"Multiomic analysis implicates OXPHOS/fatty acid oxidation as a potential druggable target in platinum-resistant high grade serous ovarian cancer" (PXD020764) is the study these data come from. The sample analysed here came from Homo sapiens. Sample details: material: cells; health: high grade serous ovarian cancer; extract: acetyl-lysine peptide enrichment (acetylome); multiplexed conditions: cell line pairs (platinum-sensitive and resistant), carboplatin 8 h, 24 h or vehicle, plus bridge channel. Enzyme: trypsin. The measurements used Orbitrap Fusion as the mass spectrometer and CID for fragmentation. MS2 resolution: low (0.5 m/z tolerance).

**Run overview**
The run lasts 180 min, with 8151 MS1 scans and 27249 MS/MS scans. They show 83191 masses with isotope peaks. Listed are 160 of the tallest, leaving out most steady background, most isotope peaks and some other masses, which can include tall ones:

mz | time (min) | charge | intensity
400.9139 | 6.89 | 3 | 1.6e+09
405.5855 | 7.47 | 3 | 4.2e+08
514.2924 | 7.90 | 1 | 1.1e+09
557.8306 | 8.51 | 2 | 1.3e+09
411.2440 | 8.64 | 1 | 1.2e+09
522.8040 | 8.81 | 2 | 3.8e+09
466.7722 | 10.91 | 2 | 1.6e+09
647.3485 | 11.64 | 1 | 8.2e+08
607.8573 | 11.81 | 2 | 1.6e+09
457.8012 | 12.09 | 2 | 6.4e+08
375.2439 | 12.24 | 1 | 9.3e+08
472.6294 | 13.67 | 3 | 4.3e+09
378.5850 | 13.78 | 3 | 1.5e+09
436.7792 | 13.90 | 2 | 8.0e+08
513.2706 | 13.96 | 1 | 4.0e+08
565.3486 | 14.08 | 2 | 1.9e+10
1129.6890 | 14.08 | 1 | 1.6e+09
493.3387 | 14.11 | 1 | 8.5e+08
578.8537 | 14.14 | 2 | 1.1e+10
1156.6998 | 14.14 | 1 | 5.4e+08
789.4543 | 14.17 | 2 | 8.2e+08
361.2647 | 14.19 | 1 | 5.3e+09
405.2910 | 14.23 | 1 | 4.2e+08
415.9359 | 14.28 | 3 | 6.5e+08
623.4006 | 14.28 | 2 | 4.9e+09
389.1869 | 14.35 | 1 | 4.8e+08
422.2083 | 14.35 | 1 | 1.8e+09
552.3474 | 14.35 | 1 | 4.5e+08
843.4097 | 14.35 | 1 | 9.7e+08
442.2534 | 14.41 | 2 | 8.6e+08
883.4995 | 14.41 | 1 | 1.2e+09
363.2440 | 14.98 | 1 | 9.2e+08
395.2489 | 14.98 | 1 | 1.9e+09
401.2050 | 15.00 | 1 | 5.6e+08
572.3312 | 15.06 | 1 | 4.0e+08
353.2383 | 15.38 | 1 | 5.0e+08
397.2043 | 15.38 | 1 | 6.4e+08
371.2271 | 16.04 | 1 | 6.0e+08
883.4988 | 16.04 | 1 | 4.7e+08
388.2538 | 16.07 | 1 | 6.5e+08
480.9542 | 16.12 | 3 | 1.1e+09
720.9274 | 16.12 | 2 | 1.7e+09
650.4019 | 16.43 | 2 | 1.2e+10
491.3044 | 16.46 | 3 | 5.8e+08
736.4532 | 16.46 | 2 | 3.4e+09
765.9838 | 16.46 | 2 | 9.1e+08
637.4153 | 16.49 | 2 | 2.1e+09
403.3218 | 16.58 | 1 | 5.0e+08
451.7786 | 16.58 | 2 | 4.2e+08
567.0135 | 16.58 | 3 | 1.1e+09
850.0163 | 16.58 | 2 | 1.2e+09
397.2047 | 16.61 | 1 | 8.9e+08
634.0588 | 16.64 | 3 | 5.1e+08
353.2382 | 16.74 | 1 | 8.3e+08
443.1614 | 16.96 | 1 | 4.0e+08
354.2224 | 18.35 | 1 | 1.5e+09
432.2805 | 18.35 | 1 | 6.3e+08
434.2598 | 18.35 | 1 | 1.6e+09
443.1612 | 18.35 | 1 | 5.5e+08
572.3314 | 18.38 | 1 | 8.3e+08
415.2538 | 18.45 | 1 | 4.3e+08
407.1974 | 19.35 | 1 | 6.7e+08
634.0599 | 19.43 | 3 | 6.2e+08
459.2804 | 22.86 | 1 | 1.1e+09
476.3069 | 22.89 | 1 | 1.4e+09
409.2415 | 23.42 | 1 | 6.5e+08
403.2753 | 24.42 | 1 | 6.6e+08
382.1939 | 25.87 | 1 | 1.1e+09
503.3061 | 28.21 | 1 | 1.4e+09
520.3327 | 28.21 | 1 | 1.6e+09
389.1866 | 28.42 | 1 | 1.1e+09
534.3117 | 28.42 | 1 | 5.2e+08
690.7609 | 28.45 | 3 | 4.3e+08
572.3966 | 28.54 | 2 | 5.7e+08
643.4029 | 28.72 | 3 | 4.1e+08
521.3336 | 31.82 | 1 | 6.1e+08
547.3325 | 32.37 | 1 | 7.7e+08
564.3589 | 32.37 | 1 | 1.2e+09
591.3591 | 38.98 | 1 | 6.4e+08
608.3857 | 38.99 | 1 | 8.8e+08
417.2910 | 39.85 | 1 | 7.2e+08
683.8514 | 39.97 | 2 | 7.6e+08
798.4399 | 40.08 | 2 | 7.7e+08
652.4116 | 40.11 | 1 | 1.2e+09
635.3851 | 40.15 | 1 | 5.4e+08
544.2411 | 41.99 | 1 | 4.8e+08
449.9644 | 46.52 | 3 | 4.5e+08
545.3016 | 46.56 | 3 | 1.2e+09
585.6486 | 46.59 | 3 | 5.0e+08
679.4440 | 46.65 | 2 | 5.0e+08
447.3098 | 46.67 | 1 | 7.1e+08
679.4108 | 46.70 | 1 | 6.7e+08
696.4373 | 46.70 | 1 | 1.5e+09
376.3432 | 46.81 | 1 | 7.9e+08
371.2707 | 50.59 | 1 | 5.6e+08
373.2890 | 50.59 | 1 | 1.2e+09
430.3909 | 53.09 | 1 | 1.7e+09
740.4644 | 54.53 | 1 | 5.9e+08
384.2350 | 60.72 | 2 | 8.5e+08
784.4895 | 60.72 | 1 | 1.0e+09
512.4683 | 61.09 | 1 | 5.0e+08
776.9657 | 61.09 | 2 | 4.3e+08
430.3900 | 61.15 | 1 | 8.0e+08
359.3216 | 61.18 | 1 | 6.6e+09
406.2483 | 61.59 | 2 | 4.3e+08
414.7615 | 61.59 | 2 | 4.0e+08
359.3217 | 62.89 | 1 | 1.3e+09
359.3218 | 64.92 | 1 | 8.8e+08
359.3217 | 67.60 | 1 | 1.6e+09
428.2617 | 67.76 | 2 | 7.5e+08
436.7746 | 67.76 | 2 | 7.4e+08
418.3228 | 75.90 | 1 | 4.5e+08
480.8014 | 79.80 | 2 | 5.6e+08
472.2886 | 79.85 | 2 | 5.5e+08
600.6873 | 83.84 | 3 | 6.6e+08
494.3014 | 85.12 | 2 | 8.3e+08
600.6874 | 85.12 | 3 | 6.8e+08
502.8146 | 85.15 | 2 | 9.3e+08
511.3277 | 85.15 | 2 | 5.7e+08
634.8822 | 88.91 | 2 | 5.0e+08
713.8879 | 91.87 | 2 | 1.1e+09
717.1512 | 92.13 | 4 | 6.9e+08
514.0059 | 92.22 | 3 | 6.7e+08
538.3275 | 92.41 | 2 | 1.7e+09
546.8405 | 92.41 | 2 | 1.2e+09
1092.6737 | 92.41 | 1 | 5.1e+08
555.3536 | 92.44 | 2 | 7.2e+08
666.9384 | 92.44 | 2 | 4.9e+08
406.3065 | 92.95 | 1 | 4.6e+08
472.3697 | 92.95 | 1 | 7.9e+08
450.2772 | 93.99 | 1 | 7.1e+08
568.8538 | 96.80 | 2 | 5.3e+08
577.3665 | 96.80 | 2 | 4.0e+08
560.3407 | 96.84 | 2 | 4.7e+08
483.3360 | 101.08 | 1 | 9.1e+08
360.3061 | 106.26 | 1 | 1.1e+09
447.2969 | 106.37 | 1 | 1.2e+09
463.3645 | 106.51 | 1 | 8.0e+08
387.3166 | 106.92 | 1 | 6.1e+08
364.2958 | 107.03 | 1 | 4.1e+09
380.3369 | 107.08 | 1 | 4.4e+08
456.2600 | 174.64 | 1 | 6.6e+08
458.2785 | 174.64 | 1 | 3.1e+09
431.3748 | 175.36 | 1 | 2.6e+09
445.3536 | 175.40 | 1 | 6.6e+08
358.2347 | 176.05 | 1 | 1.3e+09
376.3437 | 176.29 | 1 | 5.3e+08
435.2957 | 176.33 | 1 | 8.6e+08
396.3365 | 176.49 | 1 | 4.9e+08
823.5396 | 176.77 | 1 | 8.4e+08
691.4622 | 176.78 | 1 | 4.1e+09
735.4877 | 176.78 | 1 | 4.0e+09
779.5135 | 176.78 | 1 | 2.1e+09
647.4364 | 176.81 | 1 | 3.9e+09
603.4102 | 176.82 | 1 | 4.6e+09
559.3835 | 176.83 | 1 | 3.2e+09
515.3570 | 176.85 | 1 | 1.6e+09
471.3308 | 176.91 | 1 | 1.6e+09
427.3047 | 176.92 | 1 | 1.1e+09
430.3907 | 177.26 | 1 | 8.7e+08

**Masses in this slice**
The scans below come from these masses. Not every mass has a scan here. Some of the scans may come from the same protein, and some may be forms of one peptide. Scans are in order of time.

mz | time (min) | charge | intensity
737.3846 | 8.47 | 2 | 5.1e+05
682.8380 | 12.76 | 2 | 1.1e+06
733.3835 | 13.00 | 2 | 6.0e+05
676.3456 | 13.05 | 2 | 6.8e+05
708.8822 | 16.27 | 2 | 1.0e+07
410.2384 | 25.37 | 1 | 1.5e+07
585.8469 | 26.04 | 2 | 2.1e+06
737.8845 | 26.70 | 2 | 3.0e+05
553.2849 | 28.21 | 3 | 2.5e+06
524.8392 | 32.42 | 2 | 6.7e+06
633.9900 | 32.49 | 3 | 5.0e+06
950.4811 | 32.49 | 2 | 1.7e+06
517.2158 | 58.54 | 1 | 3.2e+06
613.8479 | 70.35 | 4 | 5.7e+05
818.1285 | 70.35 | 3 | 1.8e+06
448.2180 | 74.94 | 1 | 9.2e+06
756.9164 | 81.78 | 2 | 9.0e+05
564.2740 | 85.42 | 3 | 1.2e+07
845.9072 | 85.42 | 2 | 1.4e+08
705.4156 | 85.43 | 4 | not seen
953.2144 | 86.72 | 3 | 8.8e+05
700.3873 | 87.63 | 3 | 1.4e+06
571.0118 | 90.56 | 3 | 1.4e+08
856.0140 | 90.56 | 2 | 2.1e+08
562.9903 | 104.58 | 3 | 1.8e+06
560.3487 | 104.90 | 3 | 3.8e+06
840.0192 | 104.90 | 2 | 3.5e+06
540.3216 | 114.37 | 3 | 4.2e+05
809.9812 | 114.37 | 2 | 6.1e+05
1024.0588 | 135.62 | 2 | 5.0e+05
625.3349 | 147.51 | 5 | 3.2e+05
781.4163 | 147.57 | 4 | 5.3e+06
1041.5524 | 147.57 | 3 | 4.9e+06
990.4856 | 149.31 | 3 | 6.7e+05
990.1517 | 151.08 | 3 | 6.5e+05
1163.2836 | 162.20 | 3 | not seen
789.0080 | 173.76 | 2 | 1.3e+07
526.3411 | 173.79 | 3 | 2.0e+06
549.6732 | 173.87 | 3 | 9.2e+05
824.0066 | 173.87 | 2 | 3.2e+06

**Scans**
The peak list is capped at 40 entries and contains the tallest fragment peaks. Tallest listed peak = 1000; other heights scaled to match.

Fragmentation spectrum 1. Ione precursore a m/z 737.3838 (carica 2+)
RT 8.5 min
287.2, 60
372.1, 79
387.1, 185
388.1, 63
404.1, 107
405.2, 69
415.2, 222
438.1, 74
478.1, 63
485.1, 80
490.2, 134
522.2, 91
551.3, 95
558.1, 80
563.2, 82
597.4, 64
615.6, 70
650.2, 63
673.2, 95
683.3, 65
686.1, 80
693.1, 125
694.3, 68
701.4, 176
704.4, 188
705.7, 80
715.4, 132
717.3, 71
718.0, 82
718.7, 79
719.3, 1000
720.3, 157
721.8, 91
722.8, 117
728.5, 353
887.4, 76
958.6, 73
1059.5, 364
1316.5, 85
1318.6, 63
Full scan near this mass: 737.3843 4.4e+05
Marked peaks: 701.4 y6; 438.1 y8^2; 1059.5 y10; 287.2 b1; 415.2 b2; 887.4 b7; 958.6 b8; 683.3 y6-18; 387.1 a2; 728.5 parent-18^2
Potential peptides:
  (tmt)-GQPSSSNAGNK(ac)R, probability 0.99
From: Rac GTPase-activating protein 1 (RACGAP1, Q9H0H5)

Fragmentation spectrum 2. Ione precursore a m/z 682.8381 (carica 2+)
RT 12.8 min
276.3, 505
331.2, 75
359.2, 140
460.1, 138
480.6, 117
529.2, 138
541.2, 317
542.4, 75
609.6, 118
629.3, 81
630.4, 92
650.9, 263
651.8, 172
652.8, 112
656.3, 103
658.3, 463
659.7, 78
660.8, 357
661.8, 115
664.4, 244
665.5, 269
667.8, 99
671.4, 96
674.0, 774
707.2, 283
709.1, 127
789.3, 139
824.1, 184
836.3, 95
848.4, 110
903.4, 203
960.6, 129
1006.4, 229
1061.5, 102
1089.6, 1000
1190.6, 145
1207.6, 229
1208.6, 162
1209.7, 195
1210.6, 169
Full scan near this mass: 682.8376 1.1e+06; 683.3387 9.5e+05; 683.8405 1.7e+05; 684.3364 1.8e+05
Marked peaks: 276.3 y2; 707.2 y6; 836.3 y7; 1006.4 y8; 359.2 b1; 529.2 b2; 658.3 b3; 789.3 b4; 903.4 b5; 960.6 b6; 1089.6 b7; 1190.6 b8; 331.2 a1; 630.4 a3; 1061.5 a7; 674.0 parent-18^2
Potential peptides:
  (tmt)-EK(ac)EMNGETR, probability 0.99
From: Nucleolar RNA helicase 2 (DDX21, Q9NR30)

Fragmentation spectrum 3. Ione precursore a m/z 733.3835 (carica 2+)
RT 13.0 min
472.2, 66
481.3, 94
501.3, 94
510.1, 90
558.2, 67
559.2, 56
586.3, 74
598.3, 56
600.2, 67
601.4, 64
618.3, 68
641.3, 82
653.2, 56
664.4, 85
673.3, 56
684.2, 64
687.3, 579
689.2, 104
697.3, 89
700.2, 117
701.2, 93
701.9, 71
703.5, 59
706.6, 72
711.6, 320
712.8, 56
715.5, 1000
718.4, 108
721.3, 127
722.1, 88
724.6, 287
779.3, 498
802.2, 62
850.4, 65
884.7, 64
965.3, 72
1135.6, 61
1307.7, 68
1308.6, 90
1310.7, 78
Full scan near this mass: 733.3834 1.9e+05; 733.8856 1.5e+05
Marked peaks: 687.3 y6; 965.3 y8; 1135.6 y9; 501.3 b2; 664.4 b3; 779.3 b4; 850.4 b5; 598.3 y5-18; 724.6 parent-18^2
Potential peptides:
  (tmt)-TK(ac)YDANQQAR, probability 0.99
From: Solute carrier family 35 member E1 (SLC35E1, Q96K37)

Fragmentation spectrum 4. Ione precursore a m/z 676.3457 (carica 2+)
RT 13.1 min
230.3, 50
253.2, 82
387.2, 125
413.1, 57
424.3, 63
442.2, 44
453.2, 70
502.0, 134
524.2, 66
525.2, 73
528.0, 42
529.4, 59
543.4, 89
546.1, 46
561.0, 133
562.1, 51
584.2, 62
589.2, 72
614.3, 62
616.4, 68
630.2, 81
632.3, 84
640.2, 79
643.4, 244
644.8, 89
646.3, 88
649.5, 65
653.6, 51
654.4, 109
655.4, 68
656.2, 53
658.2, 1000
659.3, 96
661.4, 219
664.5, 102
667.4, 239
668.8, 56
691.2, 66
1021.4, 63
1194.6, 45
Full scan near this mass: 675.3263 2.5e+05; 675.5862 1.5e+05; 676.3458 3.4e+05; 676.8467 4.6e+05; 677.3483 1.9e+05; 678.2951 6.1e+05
Marked peaks: 661.4 y5; 1021.4 y9; 691.2 b5; 442.2 y3-17; 667.4 parent-18^2
Potential peptides:
  (tmt)-TSGSEMANK(ac)R, probability 0.90
From: Transcriptional regulator Kaiso (ZBTB33, Q86T24)

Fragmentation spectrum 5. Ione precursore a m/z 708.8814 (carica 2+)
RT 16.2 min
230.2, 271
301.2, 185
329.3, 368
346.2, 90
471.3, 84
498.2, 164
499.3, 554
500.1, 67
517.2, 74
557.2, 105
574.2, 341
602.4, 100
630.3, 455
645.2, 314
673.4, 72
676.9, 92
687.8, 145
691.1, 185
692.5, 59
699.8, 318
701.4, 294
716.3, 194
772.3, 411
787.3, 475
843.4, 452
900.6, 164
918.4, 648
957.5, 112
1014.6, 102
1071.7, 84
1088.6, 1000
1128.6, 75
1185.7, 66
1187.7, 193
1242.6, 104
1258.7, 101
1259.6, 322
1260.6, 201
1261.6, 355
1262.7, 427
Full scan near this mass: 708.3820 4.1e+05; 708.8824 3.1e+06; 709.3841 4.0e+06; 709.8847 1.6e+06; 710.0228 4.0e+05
Marked peaks: 346.2 y4; 517.2 y7; 574.2 y8; 645.2 y9; 716.3 y10; 787.3 y11; 918.4 y12; 1088.6 y13; 329.3 b1; 499.3 b2; 630.3 b3; 701.4 b4; 772.3 b5; 843.4 b6; 900.6 b7; 957.5 b8; 1014.6 b9; 1071.7 b10; 1128.6 b11; 1185.7 b12; 1242.6 b13; 557.2 y8-17; 301.2 a1; 471.3 a2; 602.4 a3; 673.4 a4; 699.8 parent-18^2
Potential peptides:
  (tmt)-VK(ac)MAAAGGGGGGGR, probability 0.99
From: Heterogeneous nuclear ribonucleoprotein L (HNRNPL, P14866)

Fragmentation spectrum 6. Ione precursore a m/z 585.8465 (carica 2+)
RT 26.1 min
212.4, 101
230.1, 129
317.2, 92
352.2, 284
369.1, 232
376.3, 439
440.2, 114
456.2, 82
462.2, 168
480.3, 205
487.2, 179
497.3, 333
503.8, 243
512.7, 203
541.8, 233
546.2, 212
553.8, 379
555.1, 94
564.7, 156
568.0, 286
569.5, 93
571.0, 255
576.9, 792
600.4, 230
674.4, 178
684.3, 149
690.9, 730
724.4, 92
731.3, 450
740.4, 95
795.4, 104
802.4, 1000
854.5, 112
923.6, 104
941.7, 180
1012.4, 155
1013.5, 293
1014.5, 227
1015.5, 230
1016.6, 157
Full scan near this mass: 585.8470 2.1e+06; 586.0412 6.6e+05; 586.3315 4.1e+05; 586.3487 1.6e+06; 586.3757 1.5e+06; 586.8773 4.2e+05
Marked peaks: 369.1 y3; 440.2 y4; 684.3 y6; 854.5 y7; 317.2 b1; 487.2 b2; 600.4 b3; 731.3 b4; 802.4 b5; 352.2 y3-17; 576.9 parent-18^2
Potential peptides:
  (tmt)-SK(ac)LMAPPR, probability 0.99
From: MYG1 exonuclease (MYG1, Q9HB07)

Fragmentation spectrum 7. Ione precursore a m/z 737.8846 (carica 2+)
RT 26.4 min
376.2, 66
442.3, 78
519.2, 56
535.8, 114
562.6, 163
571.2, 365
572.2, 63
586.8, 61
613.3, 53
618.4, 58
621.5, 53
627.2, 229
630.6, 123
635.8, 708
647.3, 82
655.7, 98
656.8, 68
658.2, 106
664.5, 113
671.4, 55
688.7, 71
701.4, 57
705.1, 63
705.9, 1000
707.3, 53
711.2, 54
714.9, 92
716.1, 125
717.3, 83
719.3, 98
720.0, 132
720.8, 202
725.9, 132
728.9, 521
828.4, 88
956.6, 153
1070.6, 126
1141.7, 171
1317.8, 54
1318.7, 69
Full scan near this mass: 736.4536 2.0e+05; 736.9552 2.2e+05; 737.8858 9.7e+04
Marked peaks: 519.2 y5; 647.3 y6; 442.3 b2; 658.2 b4; 828.4 b5; 956.6 b6; 1070.6 b7; 535.8 b7^2; 1141.7 b8; 571.2 b8^2; 635.8 b9^2; 664.5 b10^2; 728.9 parent-18^2
Potential peptides:
  (tmt)-VLSEK(ac)QNAEGE, probability 0.99
From: rRNA-processing protein UTP23 homolog (UTP23, Q9BRU9)

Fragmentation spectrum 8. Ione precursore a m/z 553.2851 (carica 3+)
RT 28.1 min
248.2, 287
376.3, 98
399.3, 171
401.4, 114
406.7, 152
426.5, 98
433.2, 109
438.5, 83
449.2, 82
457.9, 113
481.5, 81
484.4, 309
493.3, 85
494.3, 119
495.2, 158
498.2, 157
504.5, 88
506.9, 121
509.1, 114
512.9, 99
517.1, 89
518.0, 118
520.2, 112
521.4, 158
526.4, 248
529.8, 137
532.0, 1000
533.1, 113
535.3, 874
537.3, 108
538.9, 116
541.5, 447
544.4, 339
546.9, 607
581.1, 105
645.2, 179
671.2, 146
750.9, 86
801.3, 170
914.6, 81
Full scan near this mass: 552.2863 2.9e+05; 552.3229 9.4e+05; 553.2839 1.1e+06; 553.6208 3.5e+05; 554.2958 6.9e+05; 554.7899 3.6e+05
Marked peaks: 498.2 y4; 645.2 y5; 801.3 y7; 401.4 y7^2; 494.3 y8^2; 671.2 b5; 914.6 b7; 457.9 b7^2; 546.9 parent-18^3
Potential peptides:
  (tmt)-AQANGWGVM(ox)VSHR, probability 0.99
From: Alpha-enolase (ENO1, P06733)

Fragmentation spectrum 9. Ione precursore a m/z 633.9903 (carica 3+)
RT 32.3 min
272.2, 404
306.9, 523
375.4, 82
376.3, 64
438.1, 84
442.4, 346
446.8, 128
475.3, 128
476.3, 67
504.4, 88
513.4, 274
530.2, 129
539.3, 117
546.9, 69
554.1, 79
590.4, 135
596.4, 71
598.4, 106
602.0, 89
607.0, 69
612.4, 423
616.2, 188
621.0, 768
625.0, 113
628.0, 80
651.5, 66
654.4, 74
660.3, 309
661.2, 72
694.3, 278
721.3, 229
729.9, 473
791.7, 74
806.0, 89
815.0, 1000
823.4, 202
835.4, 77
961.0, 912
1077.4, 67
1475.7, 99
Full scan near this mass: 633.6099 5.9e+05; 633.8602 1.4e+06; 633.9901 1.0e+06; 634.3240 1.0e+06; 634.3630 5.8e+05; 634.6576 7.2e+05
Marked peaks: 272.2 y2; 442.4 y3; 513.4 y4; 660.3 y5; 823.4 y6; 590.4 y11^2; 721.3 b5; 835.4 b7; 446.8 b8^2; 475.3 b9^2; 1077.4 b10; 539.3 b10^2; 621.0 b11^2; 694.3 b12^2; 729.9 b13^2; 815.0 b14^2; 806.0 b14-18^2; 438.1 b8-18^2 or b8-17^2; 530.2 b10-18^2 or a4; 628.0 parent-18^3; 661.2 y5 isotope
Potential peptides:
  (tmt)-SSGPYGGGGQYFAK(ac)PR, probability 0.99
From: Heterogeneous nuclear ribonucleoprotein A1 (HNRNPA1, P09651)

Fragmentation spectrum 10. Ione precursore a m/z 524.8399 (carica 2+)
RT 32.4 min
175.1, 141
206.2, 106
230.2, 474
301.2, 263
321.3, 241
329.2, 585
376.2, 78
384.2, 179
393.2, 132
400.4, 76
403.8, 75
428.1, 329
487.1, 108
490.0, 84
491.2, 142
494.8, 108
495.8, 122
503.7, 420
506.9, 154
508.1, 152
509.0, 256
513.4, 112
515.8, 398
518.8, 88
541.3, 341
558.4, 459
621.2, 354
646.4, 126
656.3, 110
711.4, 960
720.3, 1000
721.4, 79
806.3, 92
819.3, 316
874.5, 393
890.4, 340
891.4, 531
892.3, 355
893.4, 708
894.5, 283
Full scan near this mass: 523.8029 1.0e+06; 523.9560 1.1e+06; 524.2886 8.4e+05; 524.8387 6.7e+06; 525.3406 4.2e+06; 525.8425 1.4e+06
Marked peaks: 175.1 y1; 621.2 y5; 720.3 y6; 329.2 b1; 428.1 b2; 541.3 b3; 711.4 b5; 874.5 b6; 491.2 y4-17; 301.2 a1; 400.4 a2; 513.4 a3; 515.8 parent-18^2; 721.4 y6 isotope
Potential peptides:
  (tmt)-VVILGYR, probability 0.95
From: GTPase RhebL1 (RHEBL1, Q8TAI7)

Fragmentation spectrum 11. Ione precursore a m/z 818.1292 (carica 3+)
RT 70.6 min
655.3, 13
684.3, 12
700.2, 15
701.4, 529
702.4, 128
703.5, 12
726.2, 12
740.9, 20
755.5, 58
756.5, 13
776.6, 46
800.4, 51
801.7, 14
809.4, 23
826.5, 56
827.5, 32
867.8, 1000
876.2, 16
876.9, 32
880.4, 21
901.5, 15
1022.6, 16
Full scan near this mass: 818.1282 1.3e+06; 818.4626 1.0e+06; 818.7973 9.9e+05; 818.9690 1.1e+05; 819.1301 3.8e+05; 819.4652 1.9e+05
Marked peaks: 701.4 y4; 800.4 y5; 755.5 b4; 826.5 b5; 776.6 b12^2; 809.4 b5-17; 867.8 b14-18^2 or b14-17^2; 702.4 y4 isotope; 756.5 b4 isotope; 827.5 b5 isotope
Potential peptides:
  (tmt)-EK(ac)LIAPVAEEEATVPNNK(tmt), probability 0.90
From: L-lactate dehydrogenase B chain (LDHB, P07195)

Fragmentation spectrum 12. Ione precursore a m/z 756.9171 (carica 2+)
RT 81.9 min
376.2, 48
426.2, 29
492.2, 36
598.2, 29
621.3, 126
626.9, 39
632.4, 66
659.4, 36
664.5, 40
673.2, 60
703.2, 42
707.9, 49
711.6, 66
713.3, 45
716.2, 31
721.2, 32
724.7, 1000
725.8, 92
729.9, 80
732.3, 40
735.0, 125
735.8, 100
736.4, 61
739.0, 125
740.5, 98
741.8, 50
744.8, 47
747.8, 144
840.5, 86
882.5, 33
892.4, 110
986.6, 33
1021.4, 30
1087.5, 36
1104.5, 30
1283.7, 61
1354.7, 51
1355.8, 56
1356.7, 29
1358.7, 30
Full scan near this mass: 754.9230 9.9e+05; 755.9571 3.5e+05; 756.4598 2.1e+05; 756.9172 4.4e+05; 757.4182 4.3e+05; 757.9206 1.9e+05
Marked peaks: 673.2 y5; 986.6 y8; 1087.5 y9; 426.2 b2; 711.6 b5; 840.5 b6; 1104.5 b8; 492.2 y4-18; 747.8 parent-18^2
Potential peptides:
  (tmt)-PVTALEYTFSR, probability 0.90
From: Sodium/potassium-transporting ATPase subunit beta-3 (ATP1B3, P54709)

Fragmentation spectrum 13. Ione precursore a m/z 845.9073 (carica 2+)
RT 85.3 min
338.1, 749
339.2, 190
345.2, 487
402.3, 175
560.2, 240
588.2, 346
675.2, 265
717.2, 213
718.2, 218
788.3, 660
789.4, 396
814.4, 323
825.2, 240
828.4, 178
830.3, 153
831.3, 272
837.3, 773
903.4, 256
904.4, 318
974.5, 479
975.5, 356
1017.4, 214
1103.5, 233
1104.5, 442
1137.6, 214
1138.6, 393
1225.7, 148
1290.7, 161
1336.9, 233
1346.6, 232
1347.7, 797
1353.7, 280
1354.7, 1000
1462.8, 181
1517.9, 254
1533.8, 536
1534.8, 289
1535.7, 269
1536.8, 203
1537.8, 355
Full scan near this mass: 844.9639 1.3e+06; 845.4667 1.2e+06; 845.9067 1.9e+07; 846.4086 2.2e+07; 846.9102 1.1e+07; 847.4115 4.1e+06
Marked peaks: 338.1 y2; 717.2 y5; 903.4 y6; 1103.5 y8; 1346.6 y10; 345.2 b1; 402.3 b2; 588.2 b3; 675.2 b4; 788.3 b5; 974.5 b6; 1137.6 b7; 1353.7 b9; 560.2 a3; 837.3 parent-18^2; 789.4 b5 isotope; 975.5 b6 isotope
Potential peptides:
  (tmt)-DGWSLWYSEYR, probability 0.99
From: Elongation factor 1-gamma (EEF1G, P26641)

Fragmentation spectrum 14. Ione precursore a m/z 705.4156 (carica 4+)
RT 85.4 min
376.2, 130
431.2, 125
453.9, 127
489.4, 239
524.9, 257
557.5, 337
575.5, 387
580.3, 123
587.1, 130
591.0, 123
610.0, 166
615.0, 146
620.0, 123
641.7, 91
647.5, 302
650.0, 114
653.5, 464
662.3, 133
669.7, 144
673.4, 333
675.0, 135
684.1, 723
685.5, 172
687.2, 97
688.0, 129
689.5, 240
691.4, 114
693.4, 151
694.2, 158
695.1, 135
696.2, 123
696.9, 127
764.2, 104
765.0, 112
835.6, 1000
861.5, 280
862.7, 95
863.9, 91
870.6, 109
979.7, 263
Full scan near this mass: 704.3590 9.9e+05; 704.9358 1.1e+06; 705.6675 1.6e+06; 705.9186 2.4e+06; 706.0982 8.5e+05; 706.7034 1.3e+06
Marked peaks: 580.3 y3; 861.5 y6; 431.2 y6^2; 610.0 y7^2; 557.5 y11^3; 662.3 y15^3; 575.5 b10^2; 979.7 b15^2; 653.5 b15^3; 376.2 y1 or a2; 615.0 b11-18^2 or y13^3; 835.6 y11^2 or b6; 862.7 y6 isotope
Potential peptides:
  (tmt)-SSFANVAAATPAIK(ac)K(tmt)PPSGFK(tmt), probability 0.99
From: Death-inducer obliterator 1 (DIDO1, Q9BTC0)

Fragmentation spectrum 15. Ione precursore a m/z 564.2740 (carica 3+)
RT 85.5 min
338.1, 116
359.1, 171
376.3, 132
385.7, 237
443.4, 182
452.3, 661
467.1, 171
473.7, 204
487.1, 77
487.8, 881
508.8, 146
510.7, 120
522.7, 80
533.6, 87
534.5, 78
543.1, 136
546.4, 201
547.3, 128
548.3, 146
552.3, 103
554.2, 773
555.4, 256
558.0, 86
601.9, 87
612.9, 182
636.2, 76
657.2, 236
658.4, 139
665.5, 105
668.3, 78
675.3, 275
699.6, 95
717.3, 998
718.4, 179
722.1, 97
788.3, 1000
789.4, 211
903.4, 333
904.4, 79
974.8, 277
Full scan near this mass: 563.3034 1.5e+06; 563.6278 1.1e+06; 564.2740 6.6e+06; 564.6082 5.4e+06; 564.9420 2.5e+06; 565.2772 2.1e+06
Same neutral mass as scan 13, in a different charge state and at about the same time. Recurring here: that scan's b4, b5, y2, y5 and y6.
Marked peaks: 338.1 y2; 467.1 y3; 554.2 y4; 717.3 y5; 359.1 y5^2; 903.4 y6; 452.3 y6^2; 508.8 y7^2; 552.3 y8^2; 675.3 b4; 788.3 b5; 487.8 b6^2; 612.9 b8^2; 636.2 y9-18^2; 657.2 b4-18; 385.7 b5-18^2; 668.3 b9-18^2; 555.4 y4 isotope; 718.4 y5 isotope; 789.4 b5 isotope; 904.4 y6 isotope
Potential peptides:
  (tmt)-DGWSLWYSEYR, probability 0.99
From: Elongation factor 1-gamma (EEF1G, P26641)

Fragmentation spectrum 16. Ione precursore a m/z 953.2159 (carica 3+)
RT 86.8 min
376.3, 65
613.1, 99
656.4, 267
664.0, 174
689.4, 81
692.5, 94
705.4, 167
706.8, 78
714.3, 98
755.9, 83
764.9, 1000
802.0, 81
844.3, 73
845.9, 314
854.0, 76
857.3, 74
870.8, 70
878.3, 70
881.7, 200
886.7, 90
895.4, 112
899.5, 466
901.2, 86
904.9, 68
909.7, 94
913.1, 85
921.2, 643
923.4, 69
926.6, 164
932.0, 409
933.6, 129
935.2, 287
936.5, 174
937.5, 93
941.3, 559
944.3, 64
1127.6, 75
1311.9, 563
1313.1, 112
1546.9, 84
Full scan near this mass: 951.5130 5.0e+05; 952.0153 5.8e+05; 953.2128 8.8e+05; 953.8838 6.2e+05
Marked peaks: 376.3 y1; 1127.6 y9; 1311.9 y11; 656.4 y11^2; 706.8 y12^2; 689.4 b5; 1546.9 b14; 926.6 y7-17; 664.0 b12-18^2; 714.3 b13-18^2; 764.9 b14-18^2; 1313.1 y11 isotope
Potential peptides:
  (tmt)-TSSLAPVVGTTTTTPSPSAIK(ac)AAAK(tmt), probability 0.90
From: Proline-rich protein PRCC (PRCC, Q92733)

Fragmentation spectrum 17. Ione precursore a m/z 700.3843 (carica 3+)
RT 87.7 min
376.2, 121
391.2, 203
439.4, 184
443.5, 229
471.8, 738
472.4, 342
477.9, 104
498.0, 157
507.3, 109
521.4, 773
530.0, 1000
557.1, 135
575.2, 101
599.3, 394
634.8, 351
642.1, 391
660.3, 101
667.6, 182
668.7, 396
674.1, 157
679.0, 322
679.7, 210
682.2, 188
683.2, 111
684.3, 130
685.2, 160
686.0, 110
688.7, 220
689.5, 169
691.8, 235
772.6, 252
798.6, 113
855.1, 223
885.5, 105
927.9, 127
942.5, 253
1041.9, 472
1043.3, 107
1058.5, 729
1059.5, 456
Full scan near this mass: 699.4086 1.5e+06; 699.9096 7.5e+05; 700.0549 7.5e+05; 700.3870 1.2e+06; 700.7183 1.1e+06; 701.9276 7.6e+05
Marked peaks: 391.2 y3; 1058.5 y10; 530.0 y10^2; 772.6 b4; 885.5 b5; 443.5 b5^2; 942.5 b6; 471.8 b6^2; 521.4 b7^2; 798.6 b13^2; 855.1 b14^2; 689.5 b11-18^2; 1059.5 y10 isotope
Potential peptides:
  (tmt)-C(cam)VK(ac)LIGVPADAEALSER, probability 0.90
From: Protein Spindly (SPDL1, Q96EA4)

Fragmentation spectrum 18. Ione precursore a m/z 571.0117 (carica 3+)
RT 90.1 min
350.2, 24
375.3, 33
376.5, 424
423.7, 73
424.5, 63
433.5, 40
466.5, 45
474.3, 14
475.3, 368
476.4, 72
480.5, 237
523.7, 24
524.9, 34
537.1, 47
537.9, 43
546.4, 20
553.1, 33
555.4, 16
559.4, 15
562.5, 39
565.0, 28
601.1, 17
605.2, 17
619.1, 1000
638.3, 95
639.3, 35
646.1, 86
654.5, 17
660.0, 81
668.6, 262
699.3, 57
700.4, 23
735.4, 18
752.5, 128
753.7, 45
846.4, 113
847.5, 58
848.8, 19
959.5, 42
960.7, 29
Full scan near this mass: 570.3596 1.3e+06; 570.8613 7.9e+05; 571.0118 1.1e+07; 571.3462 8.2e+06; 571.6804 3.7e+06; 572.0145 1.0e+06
Marked peaks: 475.3 y2; 638.3 y3; 752.5 y4; 699.3 b4; 350.2 b4^2; 846.4 b5; 423.7 b5^2; 959.5 b6; 480.5 b6^2; 619.1 b8^2; 668.6 b9^2; 376.5 y1 or y4^2; 476.4 y2 isotope; 639.3 y3 isotope; 700.4 b4 isotope; 753.7 y4 isotope; 847.5 b5 isotope; 960.7 b6 isotope
Potential peptides:
  (tmt)-VEAK(ac)FINYVK(tmt), probability 0.99
From: Nucleophosmin (NPM1, P06748)

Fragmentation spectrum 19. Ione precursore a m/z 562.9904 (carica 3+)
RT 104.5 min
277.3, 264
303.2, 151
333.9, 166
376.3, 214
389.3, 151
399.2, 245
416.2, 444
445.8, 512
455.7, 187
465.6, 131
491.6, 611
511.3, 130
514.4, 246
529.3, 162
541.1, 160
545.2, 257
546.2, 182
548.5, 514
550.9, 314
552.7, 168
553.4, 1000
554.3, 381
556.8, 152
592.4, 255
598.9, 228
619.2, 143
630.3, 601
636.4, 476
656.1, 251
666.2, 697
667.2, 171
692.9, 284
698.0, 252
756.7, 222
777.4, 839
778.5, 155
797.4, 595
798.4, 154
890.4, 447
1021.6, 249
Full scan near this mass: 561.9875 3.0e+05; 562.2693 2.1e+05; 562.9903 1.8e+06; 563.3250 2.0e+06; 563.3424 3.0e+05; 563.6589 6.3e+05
Marked peaks: 303.2 y2; 416.2 y3; 553.4 y4; 277.3 y4^2; 666.2 y5; 333.9 y5^2; 797.4 y6; 455.7 y7^2; 529.3 y8^2; 630.3 b4; 777.4 b5; 389.3 b5^2; 890.4 b6; 445.8 b6^2; 1021.6 b7; 511.3 b7^2; 636.4 b9^2; 692.9 b10^2; 756.7 b11^2; 399.2 y6^2 or y3-17; 554.3 y4 isotope; 667.2 y5 isotope; 778.5 b5 isotope; 798.4 y6 isotope
Potential peptides:
  (tmt)-DTLAFLMIHLQR, probability 0.99
From: Rac GTPase-activating protein 1 (RACGAP1, Q9H0H5)

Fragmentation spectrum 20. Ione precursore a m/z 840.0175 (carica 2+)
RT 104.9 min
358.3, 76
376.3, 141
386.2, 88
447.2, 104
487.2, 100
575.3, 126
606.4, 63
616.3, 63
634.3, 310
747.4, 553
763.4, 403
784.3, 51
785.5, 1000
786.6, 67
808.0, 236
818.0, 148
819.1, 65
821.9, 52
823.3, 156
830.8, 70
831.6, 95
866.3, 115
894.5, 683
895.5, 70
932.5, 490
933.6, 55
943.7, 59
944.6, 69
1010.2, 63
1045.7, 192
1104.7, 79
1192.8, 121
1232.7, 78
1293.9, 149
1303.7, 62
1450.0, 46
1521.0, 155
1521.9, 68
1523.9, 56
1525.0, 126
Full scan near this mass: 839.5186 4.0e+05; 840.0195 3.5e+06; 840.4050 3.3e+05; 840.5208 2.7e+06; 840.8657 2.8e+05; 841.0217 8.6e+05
Marked peaks: 376.3 y1; 447.2 y2; 575.3 y3; 785.5 y5; 932.5 y6; 1045.7 y7; 1192.8 y8; 1293.9 y9; 386.2 b2; 487.2 b3; 634.3 b4; 747.4 b5; 894.5 b6; 1104.7 b8; 1232.7 b9; 1303.7 b10; 616.3 b4-18; 606.4 a4; 786.6 y5 isotope; 895.5 b6 isotope; 933.6 y6 isotope
Potential peptides:
  (tmt)-GVTFLFPIQAK(tmt), probability 0.99
From: Nucleolar RNA helicase 2 (DDX21, Q9NR30)

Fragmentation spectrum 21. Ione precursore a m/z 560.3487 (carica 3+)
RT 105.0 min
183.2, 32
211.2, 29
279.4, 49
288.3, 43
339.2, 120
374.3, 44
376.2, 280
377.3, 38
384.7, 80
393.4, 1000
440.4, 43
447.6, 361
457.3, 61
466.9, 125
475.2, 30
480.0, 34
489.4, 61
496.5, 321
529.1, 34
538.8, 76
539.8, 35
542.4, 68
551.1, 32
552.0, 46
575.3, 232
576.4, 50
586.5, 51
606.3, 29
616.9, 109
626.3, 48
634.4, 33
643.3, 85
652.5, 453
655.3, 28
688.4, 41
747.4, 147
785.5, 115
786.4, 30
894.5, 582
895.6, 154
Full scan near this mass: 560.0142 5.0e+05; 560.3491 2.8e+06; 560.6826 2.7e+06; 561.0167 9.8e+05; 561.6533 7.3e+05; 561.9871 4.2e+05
The same neutral mass as scan 20, in a different charge state and at about the same time. Shared peaks include scan 20's b4, b5, b6, y1, y3 and y5.
Marked peaks: 376.2 y1; 575.3 y3; 288.3 y3^2; 688.4 y4; 785.5 y5; 393.4 y5^2; 466.9 y6^2; 634.4 b4; 747.4 b5; 374.3 b5^2; 894.5 b6; 447.6 b6^2; 496.5 b7^2; 616.9 b9^2; 652.5 b10^2; 643.3 b10-18^2; 606.3 a4; 377.3 y1 isotope; 576.4 y3 isotope; 786.4 y5 isotope; 895.6 b6 isotope
Potential peptides:
  (tmt)-GVTFLFPIQAK(tmt), probability 0.99
From: Nucleolar RNA helicase 2 (DDX21, Q9NR30)

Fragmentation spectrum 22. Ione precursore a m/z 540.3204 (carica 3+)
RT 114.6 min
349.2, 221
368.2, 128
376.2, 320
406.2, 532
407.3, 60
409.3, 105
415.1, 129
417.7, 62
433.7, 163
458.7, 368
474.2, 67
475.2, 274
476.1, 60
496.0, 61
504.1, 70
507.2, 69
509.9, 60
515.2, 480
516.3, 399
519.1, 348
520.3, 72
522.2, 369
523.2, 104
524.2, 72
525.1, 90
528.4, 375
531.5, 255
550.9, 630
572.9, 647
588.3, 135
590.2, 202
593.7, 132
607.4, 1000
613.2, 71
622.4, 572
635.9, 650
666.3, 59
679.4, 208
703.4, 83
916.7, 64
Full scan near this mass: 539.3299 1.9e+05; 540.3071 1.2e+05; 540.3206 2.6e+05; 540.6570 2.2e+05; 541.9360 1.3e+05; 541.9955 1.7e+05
Marked peaks: 349.2 y3; 406.2 y4; 590.2 y6; 703.4 y7; 528.4 b3; 409.3 b6^2; 916.7 b7; 458.7 b7^2; 515.2 b8^2; 550.9 b9^2; 607.4 b10^2; 635.9 b11^2; 679.4 b12^2; 407.3 y4 isotope
Potential peptides:
  (tmt)-LQGFAAVLAIGSSR, probability 0.90
From: E3 ubiquitin-protein ligase UBR4 (UBR4, Q5T4S7)

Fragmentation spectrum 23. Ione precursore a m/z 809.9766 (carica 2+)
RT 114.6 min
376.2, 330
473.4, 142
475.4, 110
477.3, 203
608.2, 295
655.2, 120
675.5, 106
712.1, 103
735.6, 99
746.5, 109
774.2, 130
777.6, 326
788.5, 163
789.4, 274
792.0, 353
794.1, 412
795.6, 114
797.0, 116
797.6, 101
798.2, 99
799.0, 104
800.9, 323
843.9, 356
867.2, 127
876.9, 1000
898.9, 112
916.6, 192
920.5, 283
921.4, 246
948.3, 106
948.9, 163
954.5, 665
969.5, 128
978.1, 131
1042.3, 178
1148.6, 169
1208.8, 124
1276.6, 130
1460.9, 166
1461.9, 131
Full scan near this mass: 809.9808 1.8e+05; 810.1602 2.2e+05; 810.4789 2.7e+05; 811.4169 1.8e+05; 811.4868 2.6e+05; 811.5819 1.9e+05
Marked peaks: 1148.6 y12; 1276.6 y13; 675.5 b4; 746.5 b5; 916.6 b7; 789.4 a6; 800.9 parent-18^2
Potential peptides:
  (tmt)-LQGFAAVLAIGSSR, probability 0.90
From: E3 ubiquitin-protein ligase UBR4 (UBR4, Q5T4S7)

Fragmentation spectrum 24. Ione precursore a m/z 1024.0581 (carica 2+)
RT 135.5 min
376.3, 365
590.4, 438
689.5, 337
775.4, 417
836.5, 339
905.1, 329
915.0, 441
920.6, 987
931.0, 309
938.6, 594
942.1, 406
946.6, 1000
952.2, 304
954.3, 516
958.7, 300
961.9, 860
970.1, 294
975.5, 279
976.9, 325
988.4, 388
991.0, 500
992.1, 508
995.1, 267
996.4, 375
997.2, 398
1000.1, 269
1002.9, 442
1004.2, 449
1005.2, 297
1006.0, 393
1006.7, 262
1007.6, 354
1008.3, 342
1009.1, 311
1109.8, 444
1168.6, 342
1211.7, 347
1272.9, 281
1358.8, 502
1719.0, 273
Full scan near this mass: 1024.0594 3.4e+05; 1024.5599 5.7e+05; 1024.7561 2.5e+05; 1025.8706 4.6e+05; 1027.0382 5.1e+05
Marked peaks: 376.3 y1; 775.4 y5; 938.6 y6; 1211.7 y8; 1358.8 y9; 1719.0 y12; 590.4 b3; 689.5 b4; 836.5 b5; 1109.8 b7; 1272.9 b8
Potential peptides:
  (tmt)-VFNVFC(cam)LYGNVEK(tmt), probability 0.99
From: Heterogeneous nuclear ribonucleoprotein L (HNRNPL, P14866)

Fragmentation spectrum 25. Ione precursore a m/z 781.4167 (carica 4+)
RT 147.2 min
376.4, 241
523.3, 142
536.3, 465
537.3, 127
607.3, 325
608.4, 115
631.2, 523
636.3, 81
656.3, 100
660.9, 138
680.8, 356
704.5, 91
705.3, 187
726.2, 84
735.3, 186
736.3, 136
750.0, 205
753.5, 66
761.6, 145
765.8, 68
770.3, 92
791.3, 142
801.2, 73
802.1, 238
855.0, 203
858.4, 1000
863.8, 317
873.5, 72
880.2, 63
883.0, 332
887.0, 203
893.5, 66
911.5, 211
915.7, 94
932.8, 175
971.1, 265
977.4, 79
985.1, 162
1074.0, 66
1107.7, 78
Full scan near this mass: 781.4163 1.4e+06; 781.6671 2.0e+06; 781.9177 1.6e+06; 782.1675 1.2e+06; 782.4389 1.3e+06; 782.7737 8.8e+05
Marked peaks: 376.4 y1; 536.3 y2; 607.3 y3; 735.3 y4; 705.3 y11^2; 761.6 y12^2; 1074.0 y17^2; 977.4 b6; 631.2 b8^2; 680.8 b9^2; 858.4 b12^2; 887.0 b13^2; 873.5 y14-18^2; 537.3 y2 isotope; 608.4 y3 isotope
Potential peptides:
  (tmt)-SC(cam)NC(cam)LLLK(ac)VNQIGSVTESLQAC(cam)K(tmt), probability 0.99
From: Alpha-enolase (ENO1, P06733)

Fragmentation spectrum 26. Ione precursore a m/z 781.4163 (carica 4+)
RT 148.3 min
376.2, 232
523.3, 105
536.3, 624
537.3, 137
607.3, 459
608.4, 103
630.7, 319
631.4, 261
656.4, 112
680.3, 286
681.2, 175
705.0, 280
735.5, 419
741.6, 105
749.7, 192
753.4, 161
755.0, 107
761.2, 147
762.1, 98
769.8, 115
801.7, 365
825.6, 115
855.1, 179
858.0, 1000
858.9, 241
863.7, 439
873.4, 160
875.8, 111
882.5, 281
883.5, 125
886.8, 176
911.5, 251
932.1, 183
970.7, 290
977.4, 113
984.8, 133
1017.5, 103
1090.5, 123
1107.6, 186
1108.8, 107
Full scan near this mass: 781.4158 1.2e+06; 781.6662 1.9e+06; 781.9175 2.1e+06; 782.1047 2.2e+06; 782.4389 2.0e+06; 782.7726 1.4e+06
The same precursor as scan 25. Shared peaks include that scan's b9^2, b12^2, b13^2, y1, y2, y3, y4 and y11^2.
Marked peaks: 376.2 y1; 536.3 y2; 607.3 y3; 735.5 y4; 705.0 y11^2; 825.6 y13^2; 882.5 y14^2; 932.1 y15^2; 1017.5 y16^2; 977.4 b6; 1090.5 b7; 630.7 b8^2; 680.3 b9^2; 801.7 b11^2; 858.0 b12^2; 886.8 b13^2; 970.7 b15-18^2; 537.3 y2 isotope; 608.4 y3 isotope
Potential peptides:
  (tmt)-SC(cam)NC(cam)LLLK(ac)VNQIGSVTESLQAC(cam)K(tmt), probability 0.99
From: Alpha-enolase (ENO1, P06733)

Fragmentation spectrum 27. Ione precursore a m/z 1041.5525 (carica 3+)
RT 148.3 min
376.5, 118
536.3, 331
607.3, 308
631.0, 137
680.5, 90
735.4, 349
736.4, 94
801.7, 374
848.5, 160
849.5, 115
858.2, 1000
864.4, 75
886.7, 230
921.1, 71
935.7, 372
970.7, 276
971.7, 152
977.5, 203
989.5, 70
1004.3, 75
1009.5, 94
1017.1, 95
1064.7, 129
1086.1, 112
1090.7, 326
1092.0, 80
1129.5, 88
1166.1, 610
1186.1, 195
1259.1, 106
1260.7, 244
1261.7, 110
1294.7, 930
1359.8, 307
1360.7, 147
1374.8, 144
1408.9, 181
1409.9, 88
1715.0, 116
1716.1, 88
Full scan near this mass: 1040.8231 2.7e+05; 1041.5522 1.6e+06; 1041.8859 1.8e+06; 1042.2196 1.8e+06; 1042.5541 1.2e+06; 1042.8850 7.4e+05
Same neutral mass as scan 26, in a different charge state and at about the same time. Recurring here: that scan's b11^2, b12^2, b13^2, y1, y2, y3, y4 and y16^2.
Marked peaks: 376.5 y1; 536.3 y2; 607.3 y3; 735.4 y4; 848.5 y5; 935.7 y6; 1064.7 y7; 1408.9 y11; 1017.1 y16^2; 864.4 b5; 977.5 b6; 1090.7 b7; 1260.7 b8; 631.0 b8^2; 1359.8 b9; 680.5 b9^2; 801.7 b11^2; 1715.0 b12; 858.2 b12^2; 886.7 b13^2; 1259.1 b20^2; 921.1 b14-18^2; 970.7 b15-18^2; 736.4 y4 isotope; 1261.7 b8 isotope; 1360.7 b9 isotope; 1409.9 y11 isotope; 1716.1 b12 isotope
Potential peptides:
  (tmt)-SC(cam)NC(cam)LLLK(ac)VNQIGSVTESLQAC(cam)K(tmt), probability 0.99
From: Alpha-enolase (ENO1, P06733)

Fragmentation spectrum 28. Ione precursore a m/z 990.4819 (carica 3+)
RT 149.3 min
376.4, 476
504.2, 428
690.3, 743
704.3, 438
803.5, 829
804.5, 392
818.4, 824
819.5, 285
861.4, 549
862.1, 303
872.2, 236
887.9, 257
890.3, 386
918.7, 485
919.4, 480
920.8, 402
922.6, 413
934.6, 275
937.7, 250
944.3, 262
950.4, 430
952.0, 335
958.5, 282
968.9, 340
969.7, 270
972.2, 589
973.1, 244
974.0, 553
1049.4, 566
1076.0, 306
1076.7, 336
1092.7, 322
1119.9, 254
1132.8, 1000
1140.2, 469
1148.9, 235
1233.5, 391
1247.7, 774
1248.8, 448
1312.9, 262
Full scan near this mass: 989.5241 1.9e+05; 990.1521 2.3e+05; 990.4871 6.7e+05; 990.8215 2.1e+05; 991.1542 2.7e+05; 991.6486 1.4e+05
Marked peaks: 376.4 y1; 504.2 y2; 690.3 y3; 818.4 y5; 862.1 y12^2; 919.4 y13^2; 1312.9 y20^2; 704.3 b4; 803.5 b5; 890.3 b6; 1247.7 b9; 1076.7 b16^2; 1233.5 b19^2; 872.2 b6-18; 804.5 b5 isotope; 819.5 y5 isotope; 1248.8 b9 isotope
Potential peptides:
  (tmt)-DYPVVSIEDPFDQ(deam)DDWGAWQK(tmt), probability 0.55
  (tmt)-DYPVVSIEDPFDQDDWGAWQK(tmt) as its M+1 isotope, probability 0.30
The extra dalton could be deamidation or an isotope peak.
From: Alpha-enolase (ENO1, P06733), if the peptide is right

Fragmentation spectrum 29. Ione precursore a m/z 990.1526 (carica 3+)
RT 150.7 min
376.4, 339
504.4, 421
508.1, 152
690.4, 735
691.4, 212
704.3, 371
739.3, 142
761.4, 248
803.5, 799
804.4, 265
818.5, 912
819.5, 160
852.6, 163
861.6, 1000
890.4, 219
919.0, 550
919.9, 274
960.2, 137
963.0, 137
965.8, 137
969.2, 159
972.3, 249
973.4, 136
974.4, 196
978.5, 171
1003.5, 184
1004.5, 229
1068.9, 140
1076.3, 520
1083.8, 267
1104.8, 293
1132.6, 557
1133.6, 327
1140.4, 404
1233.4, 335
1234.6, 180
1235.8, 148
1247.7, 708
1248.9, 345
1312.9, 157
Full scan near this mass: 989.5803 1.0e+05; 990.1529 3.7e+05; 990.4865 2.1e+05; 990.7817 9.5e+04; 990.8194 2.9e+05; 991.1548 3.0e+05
Marked peaks: 376.4 y1; 504.4 y2; 690.4 y3; 761.4 y4; 818.5 y5; 1004.5 y6; 1234.6 y8; 739.3 y10^2; 861.6 y12^2; 919.0 y13^2; 1083.8 y16^2; 1312.9 y20^2; 508.1 b2; 704.3 b4; 803.5 b5; 890.4 b6; 1003.5 b7; 1132.6 b8; 1247.7 b9; 1076.3 b16^2; 1104.8 b17^2; 1140.4 b18^2; 1233.4 b19^2; 852.6 y12-18^2; 691.4 y3 isotope; 804.4 b5 isotope; 819.5 y5 isotope; 1133.6 b8 isotope; 1248.9 b9 isotope
Potential peptides:
  (tmt)-DYPVVSIEDPFDQDDWGAWQK(tmt), probability 0.99
From: Alpha-enolase (ENO1, P06733)

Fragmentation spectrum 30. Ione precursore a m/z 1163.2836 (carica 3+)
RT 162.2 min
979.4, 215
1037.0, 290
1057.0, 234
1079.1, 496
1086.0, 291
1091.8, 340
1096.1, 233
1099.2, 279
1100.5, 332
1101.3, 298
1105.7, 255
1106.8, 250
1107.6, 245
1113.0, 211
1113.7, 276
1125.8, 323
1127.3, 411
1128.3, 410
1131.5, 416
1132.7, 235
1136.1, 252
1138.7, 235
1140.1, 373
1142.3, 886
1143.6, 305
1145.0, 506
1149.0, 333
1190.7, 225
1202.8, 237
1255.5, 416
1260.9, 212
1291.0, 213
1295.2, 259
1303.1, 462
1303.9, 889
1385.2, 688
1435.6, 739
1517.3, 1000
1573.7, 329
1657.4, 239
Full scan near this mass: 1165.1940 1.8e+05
Marked peaks: 979.4 y9; 1303.1 y21^2; 1385.2 y22^2; 1435.6 y23^2; 1517.3 y24^2; 1573.7 y25^2; 1125.8 y28^3; 1255.5 b20^2; 1291.0 b21^2; 1657.4 b28^2
Potential peptides:
  (ac)-AAGTLYTYPENWRAFK(tmt)ALIAAQYSGAQVR, probability 0.90
From: Elongation factor 1-gamma (EEF1G, P26641)

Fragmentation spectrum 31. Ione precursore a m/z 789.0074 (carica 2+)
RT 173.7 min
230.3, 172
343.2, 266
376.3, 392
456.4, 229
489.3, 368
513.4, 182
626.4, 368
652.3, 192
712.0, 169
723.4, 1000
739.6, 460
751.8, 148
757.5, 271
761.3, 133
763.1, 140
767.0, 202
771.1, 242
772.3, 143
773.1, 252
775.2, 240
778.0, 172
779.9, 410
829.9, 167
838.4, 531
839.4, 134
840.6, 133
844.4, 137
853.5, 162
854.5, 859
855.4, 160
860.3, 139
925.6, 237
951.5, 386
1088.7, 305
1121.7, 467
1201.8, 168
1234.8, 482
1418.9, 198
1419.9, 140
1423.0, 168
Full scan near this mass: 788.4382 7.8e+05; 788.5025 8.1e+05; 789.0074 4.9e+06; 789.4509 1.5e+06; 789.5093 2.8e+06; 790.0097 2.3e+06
Marked peaks: 376.3 y1; 489.3 y2; 652.3 y3; 723.4 y4; 838.4 y5; 951.5 y6; 1121.7 y8; 1234.8 y9; 343.2 b1; 456.4 b2; 513.4 b3; 626.4 b4; 739.6 b5; 854.5 b6; 925.6 b7; 1088.7 b8; 1201.8 b9; 779.9 parent-18^2; 839.4 y5 isotope; 855.4 b6 isotope
Potential peptides:
  (tmt)-ILGLLDAYLK(tmt), probability 0.99
From: Elongation factor 1-gamma (EEF1G, P26641)

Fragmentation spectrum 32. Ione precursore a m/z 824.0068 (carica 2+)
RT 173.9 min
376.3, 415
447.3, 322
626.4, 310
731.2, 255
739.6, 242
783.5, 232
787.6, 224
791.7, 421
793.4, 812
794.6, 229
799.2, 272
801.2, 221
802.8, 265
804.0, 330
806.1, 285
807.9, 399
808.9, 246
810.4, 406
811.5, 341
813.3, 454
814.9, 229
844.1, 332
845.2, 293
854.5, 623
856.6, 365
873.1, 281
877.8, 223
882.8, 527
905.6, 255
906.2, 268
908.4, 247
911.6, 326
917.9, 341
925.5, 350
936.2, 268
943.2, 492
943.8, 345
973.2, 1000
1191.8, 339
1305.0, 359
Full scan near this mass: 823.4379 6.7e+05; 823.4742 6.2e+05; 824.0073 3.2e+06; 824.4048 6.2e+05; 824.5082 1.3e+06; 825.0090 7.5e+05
Against scan 31, this peptide measures about 70.00 Da heavier. Shared peaks include scan 31's b4, b5, b6 and b7. Moved by the same mass: that scan's y4 to 793.4 (y6 here), y5 to 908.4 (y7 here), y8 to 1191.8 (y10 here).
Marked peaks: 793.4 y6; 908.4 y7; 1191.8 y10; 626.4 b4; 739.6 b5; 854.5 b6; 925.5 b7; 814.9 parent-18^2
Potential peptides:
  (tmt)-ILGLLDAYLK(ac)TR, probability 0.99
From: Elongation factor 1-gamma (EEF1G, P26641)

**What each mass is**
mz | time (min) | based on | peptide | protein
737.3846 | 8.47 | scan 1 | (tmt)-GQPSSSNAGNK(ac)R | RACGAP1
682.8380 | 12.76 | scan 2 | (tmt)-EK(ac)EMNGETR | DDX21
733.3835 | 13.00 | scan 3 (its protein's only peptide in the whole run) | (tmt)-TK(ac)YDANQQAR | SLC35E1 (rests on one peptide)
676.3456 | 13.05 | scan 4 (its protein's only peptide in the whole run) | (tmt)-TSGSEMANK(ac)R | ZBTB33 (rests on one peptide)
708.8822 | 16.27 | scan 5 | (tmt)-VK(ac)MAAAGGGGGGGR | HNRNPL
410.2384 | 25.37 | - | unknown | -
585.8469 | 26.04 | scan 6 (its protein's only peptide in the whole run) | (tmt)-SK(ac)LMAPPR | MYG1 (rests on one peptide)
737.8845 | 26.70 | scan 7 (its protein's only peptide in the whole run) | (tmt)-VLSEK(ac)QNAEGE | UTP23 (rests on one peptide)
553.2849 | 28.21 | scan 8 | (tmt)-AQANGWGVM(ox)VSHR | ENO1
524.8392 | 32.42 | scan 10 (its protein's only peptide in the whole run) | (tmt)-VVILGYR | RHEBL1 (rests on one peptide)
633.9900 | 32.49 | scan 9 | (tmt)-SSGPYGGGGQYFAK(ac)PR | HNRNPA1
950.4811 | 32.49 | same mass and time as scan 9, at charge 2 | (tmt)-SSGPYGGGGQYFAK(ac)PR | HNRNPA1
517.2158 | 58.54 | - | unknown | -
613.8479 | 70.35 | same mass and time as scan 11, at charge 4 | (tmt)-EK(ac)LIAPVAEEEATVPNNK(tmt) | LDHB
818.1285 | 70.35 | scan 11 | (tmt)-EK(ac)LIAPVAEEEATVPNNK(tmt) | LDHB
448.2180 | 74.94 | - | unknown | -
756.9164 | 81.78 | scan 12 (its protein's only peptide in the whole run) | (tmt)-PVTALEYTFSR | ATP1B3 (rests on one peptide)
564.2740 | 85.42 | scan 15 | (tmt)-DGWSLWYSEYR | EEF1G
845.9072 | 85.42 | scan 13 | (tmt)-DGWSLWYSEYR | EEF1G
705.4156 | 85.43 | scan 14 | (tmt)-SSFANVAAATPAIK(ac)K(tmt)PPSGFK(tmt) | DIDO1
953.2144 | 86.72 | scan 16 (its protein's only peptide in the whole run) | (tmt)-TSSLAPVVGTTTTTPSPSAIK(ac)AAAK(tmt) | PRCC (rests on one peptide)
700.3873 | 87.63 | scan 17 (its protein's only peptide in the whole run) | (tmt)-C(cam)VK(ac)LIGVPADAEALSER | SPDL1 (rests on one peptide)
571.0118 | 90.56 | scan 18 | (tmt)-VEAK(ac)FINYVK(tmt) | NPM1
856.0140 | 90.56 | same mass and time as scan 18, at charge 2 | (tmt)-VEAK(ac)FINYVK(tmt) | NPM1
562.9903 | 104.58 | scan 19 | (tmt)-DTLAFLMIHLQR | RACGAP1
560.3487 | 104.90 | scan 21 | (tmt)-GVTFLFPIQAK(tmt) | DDX21
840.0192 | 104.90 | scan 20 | (tmt)-GVTFLFPIQAK(tmt) | DDX21
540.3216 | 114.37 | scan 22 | (tmt)-LQGFAAVLAIGSSR | UBR4
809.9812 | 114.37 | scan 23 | (tmt)-LQGFAAVLAIGSSR | UBR4
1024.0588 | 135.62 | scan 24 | (tmt)-VFNVFC(cam)LYGNVEK(tmt) | HNRNPL
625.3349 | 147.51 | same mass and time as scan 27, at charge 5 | (tmt)-SC(cam)NC(cam)LLLK(ac)VNQIGSVTESLQAC(cam)K(tmt) | ENO1
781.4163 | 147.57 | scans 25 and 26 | (tmt)-SC(cam)NC(cam)LLLK(ac)VNQIGSVTESLQAC(cam)K(tmt) | ENO1
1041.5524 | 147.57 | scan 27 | (tmt)-SC(cam)NC(cam)LLLK(ac)VNQIGSVTESLQAC(cam)K(tmt) | ENO1
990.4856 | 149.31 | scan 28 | (tmt)-DYPVVSIEDPFDQ(deam)DDWGAWQK(tmt) (uncertain) | ENO1, if the peptide is right
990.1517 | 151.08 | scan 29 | (tmt)-DYPVVSIEDPFDQDDWGAWQK(tmt) | ENO1
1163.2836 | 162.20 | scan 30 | (ac)-AAGTLYTYPENWRAFK(tmt)ALIAAQYSGAQVR | EEF1G
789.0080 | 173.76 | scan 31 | (tmt)-ILGLLDAYLK(tmt) | EEF1G
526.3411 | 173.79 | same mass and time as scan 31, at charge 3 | (tmt)-ILGLLDAYLK(tmt) | EEF1G
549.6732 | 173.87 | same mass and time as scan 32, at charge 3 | (tmt)-ILGLLDAYLK(ac)TR | EEF1G
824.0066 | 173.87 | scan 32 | (tmt)-ILGLLDAYLK(ac)TR | EEF1G

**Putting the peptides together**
- Scans 1 and 19: 2 peptides of Rac GTPase-activating protein 1 (RACGAP1, Q9H0H5). These scans cover residues 131-142 and 471-482 of its 632 residues.
- Scans 2, 20 and 21: 2 peptides of Nucleolar RNA helicase 2 (DDX21, Q9NR30). These scans cover residues 136-144 and 205-215 of its 783 residues.
- Scans 5 and 24: 2 peptides of Heterogeneous nuclear ribonucleoprotein L (HNRNPL, P14866). These scans cover residues 33-46 and 399-411 of its 589 residues.
- Scans 8, 25, 26, 27 and 29: 3 peptides of Alpha-enolase (ENO1, P06733). These scans cover residues 286-306, 336-358 and 360-372 of its 434 residues. Scan 28 may belong here too.
- Scans 13, 15, 30, 31 and 32: 4 peptides of Elongation factor 1-gamma (EEF1G, P26641). These scans cover residues 2-30, 138-149 and 317-327 of its 437 residues.